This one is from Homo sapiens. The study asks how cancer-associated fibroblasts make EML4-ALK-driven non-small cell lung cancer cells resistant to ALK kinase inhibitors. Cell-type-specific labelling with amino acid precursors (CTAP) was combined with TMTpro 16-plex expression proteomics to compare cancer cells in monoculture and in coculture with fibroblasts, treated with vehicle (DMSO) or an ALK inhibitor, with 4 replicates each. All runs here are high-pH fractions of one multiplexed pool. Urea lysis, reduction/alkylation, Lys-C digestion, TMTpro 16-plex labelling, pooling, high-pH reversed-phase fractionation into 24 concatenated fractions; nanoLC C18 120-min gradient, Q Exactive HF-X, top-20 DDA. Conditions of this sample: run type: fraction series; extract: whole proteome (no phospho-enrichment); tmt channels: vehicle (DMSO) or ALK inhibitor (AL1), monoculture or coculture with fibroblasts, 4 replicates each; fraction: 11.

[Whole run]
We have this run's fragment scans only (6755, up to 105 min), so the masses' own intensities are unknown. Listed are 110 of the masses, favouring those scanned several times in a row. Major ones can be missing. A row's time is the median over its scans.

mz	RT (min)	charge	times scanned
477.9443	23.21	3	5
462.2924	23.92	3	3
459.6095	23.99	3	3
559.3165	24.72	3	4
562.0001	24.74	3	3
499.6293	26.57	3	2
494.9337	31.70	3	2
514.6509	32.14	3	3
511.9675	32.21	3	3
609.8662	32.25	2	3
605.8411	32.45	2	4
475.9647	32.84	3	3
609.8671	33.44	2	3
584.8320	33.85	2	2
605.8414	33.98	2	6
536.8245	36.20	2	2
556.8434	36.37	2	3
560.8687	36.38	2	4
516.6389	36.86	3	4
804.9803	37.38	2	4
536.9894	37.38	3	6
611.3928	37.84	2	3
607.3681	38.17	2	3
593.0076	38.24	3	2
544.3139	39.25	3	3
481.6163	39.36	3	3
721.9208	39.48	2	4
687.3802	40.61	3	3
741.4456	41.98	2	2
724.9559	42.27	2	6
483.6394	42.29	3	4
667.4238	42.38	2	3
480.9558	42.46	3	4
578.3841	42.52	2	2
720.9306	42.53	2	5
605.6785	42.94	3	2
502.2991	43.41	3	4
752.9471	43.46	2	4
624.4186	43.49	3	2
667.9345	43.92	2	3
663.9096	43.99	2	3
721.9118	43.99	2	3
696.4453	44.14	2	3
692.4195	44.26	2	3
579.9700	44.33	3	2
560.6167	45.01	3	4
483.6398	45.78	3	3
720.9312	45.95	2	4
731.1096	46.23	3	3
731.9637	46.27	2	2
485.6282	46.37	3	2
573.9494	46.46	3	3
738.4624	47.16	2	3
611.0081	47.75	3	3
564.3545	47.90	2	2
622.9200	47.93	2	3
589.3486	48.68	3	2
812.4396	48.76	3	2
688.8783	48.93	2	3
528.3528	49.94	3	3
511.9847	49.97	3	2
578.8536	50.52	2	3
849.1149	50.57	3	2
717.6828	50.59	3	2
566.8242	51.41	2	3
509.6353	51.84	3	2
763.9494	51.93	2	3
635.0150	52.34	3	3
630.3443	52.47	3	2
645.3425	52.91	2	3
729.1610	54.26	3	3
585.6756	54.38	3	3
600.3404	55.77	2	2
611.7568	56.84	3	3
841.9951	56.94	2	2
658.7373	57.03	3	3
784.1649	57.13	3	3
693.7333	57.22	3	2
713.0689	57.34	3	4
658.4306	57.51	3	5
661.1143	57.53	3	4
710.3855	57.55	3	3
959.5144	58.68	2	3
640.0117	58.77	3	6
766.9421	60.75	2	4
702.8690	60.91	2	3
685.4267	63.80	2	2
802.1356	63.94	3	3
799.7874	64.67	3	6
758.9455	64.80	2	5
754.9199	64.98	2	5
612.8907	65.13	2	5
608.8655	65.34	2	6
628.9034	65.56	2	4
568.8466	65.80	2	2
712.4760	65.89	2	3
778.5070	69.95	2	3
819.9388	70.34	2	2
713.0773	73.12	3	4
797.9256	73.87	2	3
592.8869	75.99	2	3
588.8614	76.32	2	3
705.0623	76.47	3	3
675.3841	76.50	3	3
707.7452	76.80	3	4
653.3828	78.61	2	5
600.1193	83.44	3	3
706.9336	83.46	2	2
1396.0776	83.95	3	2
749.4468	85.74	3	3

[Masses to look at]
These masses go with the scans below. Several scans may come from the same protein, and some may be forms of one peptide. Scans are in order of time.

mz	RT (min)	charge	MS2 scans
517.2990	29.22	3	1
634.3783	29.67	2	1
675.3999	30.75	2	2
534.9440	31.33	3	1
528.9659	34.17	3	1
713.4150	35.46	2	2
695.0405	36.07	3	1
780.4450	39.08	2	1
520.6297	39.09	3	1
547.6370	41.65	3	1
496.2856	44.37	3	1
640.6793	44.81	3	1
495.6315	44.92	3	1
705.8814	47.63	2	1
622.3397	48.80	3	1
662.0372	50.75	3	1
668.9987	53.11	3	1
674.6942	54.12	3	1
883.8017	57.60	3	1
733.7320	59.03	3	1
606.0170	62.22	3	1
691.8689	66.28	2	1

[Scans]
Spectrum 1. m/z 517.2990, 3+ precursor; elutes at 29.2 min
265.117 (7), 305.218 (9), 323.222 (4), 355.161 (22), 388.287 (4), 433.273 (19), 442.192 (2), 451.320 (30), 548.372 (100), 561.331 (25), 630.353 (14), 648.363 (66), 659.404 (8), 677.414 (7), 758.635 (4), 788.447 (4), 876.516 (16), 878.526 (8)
Peaks accounted for: 451.32 -> y1 +K[TMTpro] | 548.37 -> y2 +P | 677.41 -> y3 +E | 433.27 -> b1 +[TMTpro]-Q | 561.33 -> b2 +Q | 648.36 -> b3 +S | 659.40 -> y3-H2O | 788.45 -> y4-NH3 | 630.35 -> b3-H2O | 355.16 -> int PQE | 442.19 -> int SPQE
Leading candidate: [TMTpro]-QQSPQEPK[TMTpro]
Confidence: 0.99
Also possible: none

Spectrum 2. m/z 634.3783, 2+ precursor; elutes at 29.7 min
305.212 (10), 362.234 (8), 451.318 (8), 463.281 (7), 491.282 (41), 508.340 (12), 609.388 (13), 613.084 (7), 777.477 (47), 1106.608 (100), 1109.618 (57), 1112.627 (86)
Peaks accounted for: 451.32 -> y1 +K[TMTpro] | 508.34 -> y2 +G | 609.39 -> y3 +T | 777.48 -> y5 +PA | 362.23 -> b1 +[TMTpro]-G | 491.28 -> b2 +E | 463.28 -> a2 | 305.21 -> cleaved tag
Leading candidate: [TMTpro]-GEPATGK[TMTpro]
Confidence: 0.99
Also possible: none

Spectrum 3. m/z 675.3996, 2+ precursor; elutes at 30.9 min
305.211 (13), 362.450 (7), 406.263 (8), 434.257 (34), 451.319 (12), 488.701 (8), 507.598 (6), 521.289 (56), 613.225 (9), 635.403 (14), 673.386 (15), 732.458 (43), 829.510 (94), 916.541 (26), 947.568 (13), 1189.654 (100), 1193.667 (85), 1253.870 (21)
Peaks accounted for: 451.32 -> y1 +K[TMTpro] | 635.40 -> y3 +PS | 732.46 -> y4 +P | 829.51 -> y5 +P | 916.54 -> y6 +S | 434.26 -> b1 +[TMTpro]-E | 521.29 -> b2 +S | 406.26 -> a1
Leading candidate: [TMTpro]-ESPPPSK[TMTpro]
Confidence: 0.99
Also possible: none

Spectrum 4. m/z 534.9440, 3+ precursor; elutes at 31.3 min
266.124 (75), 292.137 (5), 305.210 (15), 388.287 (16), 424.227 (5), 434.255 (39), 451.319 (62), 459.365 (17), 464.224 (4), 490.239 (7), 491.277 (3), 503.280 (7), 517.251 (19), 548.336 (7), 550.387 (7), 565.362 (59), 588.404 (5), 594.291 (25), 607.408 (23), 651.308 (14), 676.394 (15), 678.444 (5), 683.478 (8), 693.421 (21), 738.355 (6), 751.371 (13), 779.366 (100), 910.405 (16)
Peaks accounted for: 451.32 -> y1 +K[TMTpro] | 565.36 -> y2 +N | 693.42 -> y3 +Q | 434.26 -> b1 +[TMTpro]-E | 594.29 -> b2 +C[Carbamidomethyl] | 651.31 -> b3 +G | 779.37 -> b4 +Q | 910.41 -> b5 +M | 548.34 -> y2-NH3 | 676.39 -> y3-NH3 | 751.37 -> a4
Leading candidate: [TMTpro]-EC[Carbamidomethyl]GQMQNK[TMTpro]
Confidence: 0.99
Also possible: none

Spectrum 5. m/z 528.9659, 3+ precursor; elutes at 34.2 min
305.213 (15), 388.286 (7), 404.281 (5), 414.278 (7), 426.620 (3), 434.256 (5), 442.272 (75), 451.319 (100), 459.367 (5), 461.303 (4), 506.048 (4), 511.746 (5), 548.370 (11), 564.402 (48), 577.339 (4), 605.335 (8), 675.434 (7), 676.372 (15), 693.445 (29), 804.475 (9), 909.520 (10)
Peaks accounted for: 451.32 -> y1 +K[TMTpro] | 564.40 -> y2 +I | 693.45 -> y3 +E | 909.52 -> y5 +SE | 442.27 -> b1 +[TMTpro]-H | 605.34 -> b2 +Y | 676.37 -> b3 +A | 675.43 -> y3-H2O | 804.48 -> y4-H2O | 414.28 -> a1 | 577.34 -> a2 | 305.21 -> cleaved tag
Leading candidate: [TMTpro]-HYASEEIK[TMTpro]
Confidence: 0.99
Also possible: none

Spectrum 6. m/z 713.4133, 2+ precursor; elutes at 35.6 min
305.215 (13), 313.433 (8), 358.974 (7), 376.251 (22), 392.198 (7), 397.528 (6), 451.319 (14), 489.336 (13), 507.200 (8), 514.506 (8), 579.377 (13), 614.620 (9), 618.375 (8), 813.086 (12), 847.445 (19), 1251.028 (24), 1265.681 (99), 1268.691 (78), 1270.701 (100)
Peaks accounted for: 451.32 -> y1 +K[TMTpro] | 579.38 -> y2 +Q | 376.25 -> b1 +[TMTpro]-A | 489.34 -> b2 +L | 618.38 -> b3 +E | 847.45 -> b5 +ND | 305.22 -> cleaved tag
Leading candidate: [TMTpro]-ALENDQK[TMTpro]
Confidence: 0.99
Also possible: none

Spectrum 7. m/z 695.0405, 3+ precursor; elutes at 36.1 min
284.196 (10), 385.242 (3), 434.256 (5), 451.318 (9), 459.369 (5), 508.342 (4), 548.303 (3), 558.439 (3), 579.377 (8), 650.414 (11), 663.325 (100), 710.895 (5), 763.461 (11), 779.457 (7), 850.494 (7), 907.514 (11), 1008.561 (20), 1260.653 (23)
Peaks accounted for: 451.32 -> y1 +K[TMTpro] | 508.34 -> y2 +G | 579.38 -> y3 +A | 763.46 -> y5 +PS | 850.49 -> y6 +S | 710.90 -> y11²⁺ | 434.26 -> b1 +[TMTpro]-E | 548.30 -> b2 +N | 663.33 -> b3 +D
Leading candidate: [TMTpro]-ENDPSVMRSPSAGK[TMTpro]
Confidence: 0.99
Also possible: none

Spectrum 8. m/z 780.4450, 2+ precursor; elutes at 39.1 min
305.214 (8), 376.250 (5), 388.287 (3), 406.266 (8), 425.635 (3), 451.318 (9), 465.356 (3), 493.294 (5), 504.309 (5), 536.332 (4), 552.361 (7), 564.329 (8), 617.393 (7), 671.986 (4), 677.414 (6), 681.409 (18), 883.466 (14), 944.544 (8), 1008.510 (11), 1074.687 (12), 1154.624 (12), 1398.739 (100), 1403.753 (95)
Peaks accounted for: 451.32 -> y1 +K[TMTpro] | 552.36 -> y2 +T | 681.41 -> y3 +E | 883.47 -> y5 +SD | 1154.62 -> y8 +SAL | 406.27 -> b1 +[TMTpro]-T | 493.29 -> b2 +S | 564.33 -> b3 +A | 677.41 -> b4 +L | 1008.51 -> b7 +SDE | 536.33 -> a3 | 305.21 -> cleaved tag
Leading candidate: [TMTpro]-TSALSDETK[TMTpro]
Confidence: 0.99
Also possible: none

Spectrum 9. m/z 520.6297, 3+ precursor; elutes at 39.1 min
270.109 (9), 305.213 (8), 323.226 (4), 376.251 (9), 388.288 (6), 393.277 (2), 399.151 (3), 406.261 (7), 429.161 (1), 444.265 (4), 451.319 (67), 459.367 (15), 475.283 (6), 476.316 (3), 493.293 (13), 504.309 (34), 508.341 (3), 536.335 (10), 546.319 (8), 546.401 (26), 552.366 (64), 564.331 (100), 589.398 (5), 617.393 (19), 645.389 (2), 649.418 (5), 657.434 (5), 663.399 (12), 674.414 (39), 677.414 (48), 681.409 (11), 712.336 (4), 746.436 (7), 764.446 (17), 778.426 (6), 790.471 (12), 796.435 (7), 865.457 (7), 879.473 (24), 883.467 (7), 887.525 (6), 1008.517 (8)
Same neutral mass as scan 8, in a different charge state and at about the same time. The peaks in common include scan 8's b2, b3, b4, b7, y1, y2, y3 and y5.
Peaks accounted for: 451.32 -> y1 +K[TMTpro] | 552.37 -> y2 +T | 681.41 -> y3 +E | 796.44 -> y4 +D | 883.47 -> y5 +S | 406.26 -> b1 +[TMTpro]-T | 493.29 -> b2 +S | 564.33 -> b3 +A | 677.41 -> b4 +L | 764.45 -> b5 +S | 879.47 -> b6 +D | 1008.52 -> b7 +E | 663.40 -> y3-H2O | 778.43 -> y4-H2O | 865.46 -> y5-H2O | 475.28 -> b2-H2O | 546.32 -> b3-H2O | 746.44 -> b5-H2O | 536.34 -> a3 | 649.42 -> a4 | 305.21 -> cleaved tag
Leading candidate: [TMTpro]-TSALSDETK[TMTpro]
Confidence: 0.99
Also possible: none

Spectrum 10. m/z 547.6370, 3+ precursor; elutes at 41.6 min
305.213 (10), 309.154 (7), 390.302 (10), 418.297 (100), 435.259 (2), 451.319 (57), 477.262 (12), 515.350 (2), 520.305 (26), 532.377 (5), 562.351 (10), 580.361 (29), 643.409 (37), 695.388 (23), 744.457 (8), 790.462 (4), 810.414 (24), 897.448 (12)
Peaks accounted for: 451.32 -> y1 +K[TMTpro] | 580.36 -> y2 +E | 695.39 -> y3 +D | 810.41 -> y4 +D | 897.45 -> y5 +S | 418.30 -> b1 +[TMTpro]-L | 515.35 -> b2 +P | 643.41 -> b3 +Q | 744.46 -> b4 +T | 562.35 -> y2-H2O | 390.30 -> a1 | 305.21 -> cleaved tag
Leading candidate: [TMTpro]-LPQTSDDEK[TMTpro]
Confidence: 0.99
Also possible: none

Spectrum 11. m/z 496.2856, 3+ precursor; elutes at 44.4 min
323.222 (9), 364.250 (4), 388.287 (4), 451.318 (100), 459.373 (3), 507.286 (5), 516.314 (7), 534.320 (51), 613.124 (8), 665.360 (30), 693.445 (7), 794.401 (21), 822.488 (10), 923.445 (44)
Peaks accounted for: 451.32 -> y1 +K[TMTpro] | 693.45 -> y3 +EL | 822.49 -> y4 +E | 534.32 -> b2 +[TMTpro]-QT | 665.36 -> b3 +M | 794.40 -> b4 +E | 923.45 -> b5 +E | 516.31 -> b2-H2O
Leading candidate: [TMTpro]-QTMEELK[TMTpro]
Confidence: 0.99
Also possible: none

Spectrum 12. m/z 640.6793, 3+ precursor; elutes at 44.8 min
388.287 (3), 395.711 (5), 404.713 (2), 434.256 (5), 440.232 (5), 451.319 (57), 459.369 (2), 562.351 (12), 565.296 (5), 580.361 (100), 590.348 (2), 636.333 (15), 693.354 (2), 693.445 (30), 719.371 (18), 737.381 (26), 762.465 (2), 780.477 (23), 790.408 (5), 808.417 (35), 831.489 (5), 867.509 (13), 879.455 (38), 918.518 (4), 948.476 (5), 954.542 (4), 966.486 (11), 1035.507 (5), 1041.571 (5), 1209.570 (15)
Peaks accounted for: 451.32 -> y1 +K[TMTpro] | 580.36 -> y2 +E | 693.45 -> y3 +L | 780.48 -> y4 +S | 867.51 -> y5 +S | 954.54 -> y6 +S | 1041.57 -> y7 +S | 434.26 -> b1 +[TMTpro]-E | 565.30 -> b2 +M | 636.33 -> b3 +A | 737.38 -> b4 +T | 808.42 -> b5 +A | 879.46 -> b6 +A | 966.49 -> b7 +S | 562.35 -> y2-H2O | 762.47 -> y4-H2O | 719.37 -> b4-H2O | 790.41 -> b5-H2O | 948.48 -> b7-H2O | 1035.51 -> b8-H2O | 1209.57 -> b10-H2O
Leading candidate: [TMTpro]-EMATAASSSSLEK[TMTpro]
Confidence: 0.99
Also possible: none

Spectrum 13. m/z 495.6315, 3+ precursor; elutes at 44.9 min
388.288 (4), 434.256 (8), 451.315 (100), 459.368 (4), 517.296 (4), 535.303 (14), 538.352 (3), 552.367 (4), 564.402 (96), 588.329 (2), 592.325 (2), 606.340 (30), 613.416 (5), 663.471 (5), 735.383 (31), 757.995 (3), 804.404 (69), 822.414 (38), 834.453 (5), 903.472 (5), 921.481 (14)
Peaks accounted for: 451.32 -> y1 +K[TMTpro] | 564.40 -> y2 +L | 663.47 -> y3 +V | 434.26 -> b1 +[TMTpro]-E | 535.30 -> b2 +T | 606.34 -> b3 +A | 735.38 -> b4 +E | 822.41 -> b5 +S | 921.48 -> b6 +V | 517.30 -> b2-H2O | 588.33 -> b3-H2O | 804.40 -> b5-H2O | 903.47 -> b6-H2O
Leading candidate: [TMTpro]-ETAESVLK[TMTpro]
Confidence: 0.99
Also possible: none

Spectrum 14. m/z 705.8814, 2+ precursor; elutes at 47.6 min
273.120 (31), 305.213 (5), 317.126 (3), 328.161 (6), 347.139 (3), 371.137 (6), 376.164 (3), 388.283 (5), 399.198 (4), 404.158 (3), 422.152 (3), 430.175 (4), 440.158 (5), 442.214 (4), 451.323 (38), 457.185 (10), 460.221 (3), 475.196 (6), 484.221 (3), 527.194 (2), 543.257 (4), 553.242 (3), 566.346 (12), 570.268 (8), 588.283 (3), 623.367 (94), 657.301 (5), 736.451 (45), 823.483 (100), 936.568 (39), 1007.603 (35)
Peaks accounted for: 451.32 -> y1 +K[TMTpro] | 566.35 -> y2 +D | 623.37 -> y3 +G | 736.45 -> y4 +L | 823.48 -> y5 +S | 936.57 -> y6 +L | 1007.60 -> y7 +A | 273.12 -> b3 +SQG | 404.16 -> b4 +M | 475.20 -> b5 +A | 588.28 -> b6 +L | 457.19 -> b5-H2O | 570.27 -> b6-H2O | 657.30 -> b7-H2O | 376.16 -> a4 | 317.13 -> int QGM | 305.21 -> cleaved tag
Leading candidate: SQGMALSLGDK[TMTpro]
Confidence: 0.99
Also possible: none

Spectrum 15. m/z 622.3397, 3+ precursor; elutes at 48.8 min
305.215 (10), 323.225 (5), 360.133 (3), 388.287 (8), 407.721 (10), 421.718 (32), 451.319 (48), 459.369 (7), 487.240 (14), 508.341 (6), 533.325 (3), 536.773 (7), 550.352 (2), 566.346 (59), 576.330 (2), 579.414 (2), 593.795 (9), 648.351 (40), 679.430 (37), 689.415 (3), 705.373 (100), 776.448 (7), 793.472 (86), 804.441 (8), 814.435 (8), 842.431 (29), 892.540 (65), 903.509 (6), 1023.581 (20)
Peaks accounted for: 451.32 -> y1 +K[TMTpro] | 566.35 -> y2 +D | 679.43 -> y3 +L | 793.47 -> y4 +N | 892.54 -> y5 +V | 1023.58 -> y6 +M | 533.33 -> b2 +[TMTpro]-DI | 648.35 -> b3 +D | 705.37 -> b4 +G | 842.43 -> b5 +H | 421.72 -> b5²⁺ | 487.24 -> b6²⁺ +M | 536.77 -> b7²⁺ +V | 593.80 -> b8²⁺ +N | 776.45 -> y4-NH3 | 814.44 -> a5 | 305.22 -> cleaved tag
Leading candidate: [TMTpro]-DIDGHMVNLDK[TMTpro]
Confidence: 0.99
Also possible: none

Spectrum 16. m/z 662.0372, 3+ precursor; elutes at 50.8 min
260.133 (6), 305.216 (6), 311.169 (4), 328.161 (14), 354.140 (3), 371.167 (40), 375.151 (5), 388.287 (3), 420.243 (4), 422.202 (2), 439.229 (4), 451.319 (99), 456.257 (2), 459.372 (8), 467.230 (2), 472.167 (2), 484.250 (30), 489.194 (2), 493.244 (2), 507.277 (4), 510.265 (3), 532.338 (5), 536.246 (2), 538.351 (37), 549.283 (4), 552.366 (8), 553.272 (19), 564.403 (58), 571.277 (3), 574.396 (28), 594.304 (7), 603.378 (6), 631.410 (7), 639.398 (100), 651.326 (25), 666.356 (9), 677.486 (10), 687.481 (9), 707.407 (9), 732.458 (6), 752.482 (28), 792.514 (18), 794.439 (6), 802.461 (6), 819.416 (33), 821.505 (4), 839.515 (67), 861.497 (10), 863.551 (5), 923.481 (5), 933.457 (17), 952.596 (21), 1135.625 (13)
Peaks accounted for: 451.32 -> y1 +K[TMTpro] | 564.40 -> y2 +L | 677.49 -> y3 +L | 792.51 -> y4 +D | 863.55 -> y5 +A | 420.24 -> b1 +[TMTpro]-D | 507.28 -> b2 +S | 594.30 -> b3 +S | 651.33 -> b4 +G | 819.42 -> b6 +PA | 933.46 -> b7 +N | 375.15 -> int STAD | 305.22 -> cleaved tag
Leading candidate: [TMTpro]-DSSGPANSTADLLK[TMTpro]
Confidence: 0.90
Also possible: none

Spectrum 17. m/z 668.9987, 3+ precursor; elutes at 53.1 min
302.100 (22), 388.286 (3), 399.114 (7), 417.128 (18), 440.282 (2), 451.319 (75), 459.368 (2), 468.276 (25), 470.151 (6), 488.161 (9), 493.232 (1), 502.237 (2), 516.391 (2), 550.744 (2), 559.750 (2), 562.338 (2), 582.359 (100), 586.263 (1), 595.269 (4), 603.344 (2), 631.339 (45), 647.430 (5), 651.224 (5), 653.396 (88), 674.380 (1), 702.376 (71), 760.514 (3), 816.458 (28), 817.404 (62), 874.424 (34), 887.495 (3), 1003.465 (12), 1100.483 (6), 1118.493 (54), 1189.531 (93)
Peaks accounted for: 451.32 -> y1 +K[TMTpro] | 582.36 -> y2 +M | 653.40 -> y3 +A | 816.46 -> y4 +Y | 887.50 -> y5 +A | 468.28 -> b1 +[TMTpro]-Y | 631.34 -> b2 +Y | 702.38 -> b3 +A | 817.40 -> b4 +D | 874.42 -> b5 +G | 1003.47 -> b6 +E | 1118.49 -> b7 +D | 1189.53 -> b8 +A | 1100.48 -> b7-H2O | 440.28 -> a1 | 603.34 -> a2 | 674.38 -> a3 | 302.10 -> int DGE
Leading candidate: [TMTpro]-YYADGEDAYAMK[TMTpro]
Confidence: 0.99
Also possible: none

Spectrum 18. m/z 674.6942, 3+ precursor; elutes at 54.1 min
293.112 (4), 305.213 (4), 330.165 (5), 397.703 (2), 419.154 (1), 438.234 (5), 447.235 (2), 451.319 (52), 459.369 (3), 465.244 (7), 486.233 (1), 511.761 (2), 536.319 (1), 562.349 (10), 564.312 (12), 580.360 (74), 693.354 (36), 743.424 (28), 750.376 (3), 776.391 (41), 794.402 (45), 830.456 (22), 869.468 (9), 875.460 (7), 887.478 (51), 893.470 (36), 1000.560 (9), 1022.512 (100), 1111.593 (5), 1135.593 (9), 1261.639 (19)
Peaks accounted for: 451.32 -> y1 +K[TMTpro] | 580.36 -> y2 +E | 743.42 -> y3 +Y | 830.46 -> y4 +S | 887.48 -> y5 +G | 1000.56 -> y6 +L | 465.24 -> b1 +[TMTpro]-C[Carbamidomethyl] | 564.31 -> b2 +V | 693.35 -> b3 +E | 794.40 -> b4 +T | 893.47 -> b5 +V | 1022.51 -> b6 +E | 1135.59 -> b7 +L | 562.35 -> y2-H2O | 869.47 -> y5-H2O | 1111.59 -> y7-H2O | 776.39 -> b4-H2O | 875.46 -> b5-H2O | 1261.64 -> b9-H2O | 536.32 -> a2 | 293.11 -> int YE | 330.17 -> int VET | 305.21 -> cleaved tag
Leading candidate: [TMTpro]-C[Carbamidomethyl]VETVELGSYEK[TMTpro]
Confidence: 0.99
Also possible: none

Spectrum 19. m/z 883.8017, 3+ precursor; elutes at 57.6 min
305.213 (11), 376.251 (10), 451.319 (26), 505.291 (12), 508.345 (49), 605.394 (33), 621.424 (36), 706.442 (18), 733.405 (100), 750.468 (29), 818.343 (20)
Peaks accounted for: 451.32 -> y1 +K[TMTpro] | 508.35 -> y2 +G | 621.42 -> y3 +L | 750.47 -> y4 +E | 376.25 -> b1 +[TMTpro]-A | 505.29 -> b2 +E | 733.41 -> b4 +ID | 305.21 -> cleaved tag
Leading candidate: [TMTpro]-AEIDARNDSFTTC[Carbamidomethyl]IELGK[TMTpro] selected as M+1
Confidence: 0.90
Also possible: none

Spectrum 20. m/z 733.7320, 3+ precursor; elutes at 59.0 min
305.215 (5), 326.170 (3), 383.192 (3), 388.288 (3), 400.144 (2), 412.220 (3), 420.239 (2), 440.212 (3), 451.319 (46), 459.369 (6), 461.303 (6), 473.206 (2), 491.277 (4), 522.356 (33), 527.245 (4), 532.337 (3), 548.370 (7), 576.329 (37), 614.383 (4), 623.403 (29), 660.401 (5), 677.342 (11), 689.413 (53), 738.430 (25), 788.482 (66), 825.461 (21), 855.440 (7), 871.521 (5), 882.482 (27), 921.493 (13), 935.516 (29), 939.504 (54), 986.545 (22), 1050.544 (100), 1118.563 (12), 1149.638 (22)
Peaks accounted for: 451.32 -> y1 +K[TMTpro] | 522.36 -> y2 +A | 623.40 -> y3 +T | 738.43 -> y4 +D | 825.46 -> y5 +S | 882.48 -> y6 +G | 939.50 -> y7 +G | 1149.64 -> y9 +PL | 461.30 -> b2 +[TMTpro]-GV | 576.33 -> b3 +D | 689.41 -> b4 +I | 788.48 -> b5 +V | 935.52 -> b6 +M[Oxidation] | 1050.54 -> b7 +D | 921.49 -> y7-H2O | 871.52 -> b6-CH4SO | 986.55 -> b7-CH4SO | 326.17 -> int DPL | 383.19 -> int DPLG | 412.22 -> int PLGGS | 473.21 -> int M[Oxidation]DPL | 527.25 -> int PLGGSD | 305.22 -> cleaved tag
Leading candidate: [TMTpro]-GVDIVM[Oxidation]DPLGGSDTAK[TMTpro]
Confidence: 0.99
Also possible: none

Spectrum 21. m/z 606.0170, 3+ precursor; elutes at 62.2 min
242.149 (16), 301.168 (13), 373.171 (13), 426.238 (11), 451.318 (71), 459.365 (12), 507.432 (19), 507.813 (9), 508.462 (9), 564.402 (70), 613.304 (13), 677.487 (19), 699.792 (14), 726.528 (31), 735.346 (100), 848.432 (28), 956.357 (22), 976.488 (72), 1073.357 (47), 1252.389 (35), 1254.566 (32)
Peaks accounted for: 451.32 -> y1 +K[TMTpro] | 564.40 -> y2 +I | 677.49 -> y3 +L | 735.35 -> b4 | 848.43 -> b5 +I | 976.49 -> b6 +Q | 242.15 -> int IQ
Leading candidate: [TMTpro]-DEGEIQYLIK[TMTpro]
Confidence: 0.99
Also possible: none

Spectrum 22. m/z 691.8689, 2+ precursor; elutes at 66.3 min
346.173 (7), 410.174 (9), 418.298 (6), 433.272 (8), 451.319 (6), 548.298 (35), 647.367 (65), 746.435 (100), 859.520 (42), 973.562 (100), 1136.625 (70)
Peaks accounted for: 410.17 -> y3 +YPM | 433.27 -> b1 +[TMTpro]-Q | 548.30 -> b2 +D | 647.37 -> b3 +V | 746.44 -> b4 +V | 859.52 -> b5 +L | 973.56 -> b6 +N | 1136.63 -> b7 +Y
Leading candidate: [TMTpro]-QDVVLNYPM
Confidence: 0.99
Also possible: none

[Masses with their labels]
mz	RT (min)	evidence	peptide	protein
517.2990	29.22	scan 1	[TMTpro]-QQSPQEPK[TMTpro]	LIMA1
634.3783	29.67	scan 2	[TMTpro]-GEPATGK[TMTpro]	NSF
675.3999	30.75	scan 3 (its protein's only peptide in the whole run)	[TMTpro]-ESPPPSK[TMTpro]	LPXN (rests on one peptide)
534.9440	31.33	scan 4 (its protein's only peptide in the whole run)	[TMTpro]-EC[Carbamidomethyl]GQMQNK[TMTpro]	UBXN7 (rests on one peptide)
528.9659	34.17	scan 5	[TMTpro]-HYASEEIK[TMTpro]	SPTBN1
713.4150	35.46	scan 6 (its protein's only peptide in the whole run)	[TMTpro]-ALENDQK[TMTpro]	EXOSC9 (rests on one peptide)
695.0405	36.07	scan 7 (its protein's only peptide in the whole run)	[TMTpro]-ENDPSVMRSPSAGK[TMTpro]	ACACA (rests on one peptide)
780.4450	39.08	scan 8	[TMTpro]-TSALSDETK[TMTpro]	PRKDC
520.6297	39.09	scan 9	[TMTpro]-TSALSDETK[TMTpro]	PRKDC
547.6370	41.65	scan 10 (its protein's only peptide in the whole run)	[TMTpro]-LPQTSDDEK[TMTpro]	SLIRP (rests on one peptide)
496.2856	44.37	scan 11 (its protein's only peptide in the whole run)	[TMTpro]-QTMEELK[TMTpro]	HGS (rests on one peptide)
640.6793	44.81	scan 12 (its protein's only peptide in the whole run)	[TMTpro]-EMATAASSSSLEK[TMTpro]	ACTB (or a close relative) (rests on one peptide)
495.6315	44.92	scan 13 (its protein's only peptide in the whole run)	[TMTpro]-ETAESVLK[TMTpro]	HSPA4 (rests on one peptide)
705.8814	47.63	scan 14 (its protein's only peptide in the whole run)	SQGMALSLGDK[TMTpro]	COPB1 (rests on one peptide)
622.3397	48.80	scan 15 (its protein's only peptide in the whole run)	[TMTpro]-DIDGHMVNLDK[TMTpro]	GPX4 (rests on one peptide)
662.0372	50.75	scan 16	[TMTpro]-DSSGPANSTADLLK[TMTpro]	TNS1
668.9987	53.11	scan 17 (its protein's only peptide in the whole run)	[TMTpro]-YYADGEDAYAMK[TMTpro]	NAA10 (or a close relative) (rests on one peptide)
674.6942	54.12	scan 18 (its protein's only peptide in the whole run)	[TMTpro]-C[Carbamidomethyl]VETVELGSYEK[TMTpro]	PLEKHO2 (rests on one peptide)
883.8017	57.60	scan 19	[TMTpro]-AEIDARNDSFTTC[Carbamidomethyl]IELGK[TMTpro] selected as M+1	SPTBN1
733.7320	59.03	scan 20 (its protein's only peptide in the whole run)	[TMTpro]-GVDIVM[Oxidation]DPLGGSDTAK[TMTpro]	VAT1 (rests on one peptide)
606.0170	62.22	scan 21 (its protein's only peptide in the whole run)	[TMTpro]-DEGEIQYLIK[TMTpro]	CHD2 (rests on one peptide)
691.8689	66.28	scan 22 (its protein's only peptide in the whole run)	[TMTpro]-QDVVLNYPM	EFTUD2 (rests on one peptide)

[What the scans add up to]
- Scans 5 and 19: 2 peptides of Spectrin beta chain, non-erythrocytic 1 (SPTBN1, Q01082). These scans cover residues 1958-1975 and 1982-1989 of its 2364 residues.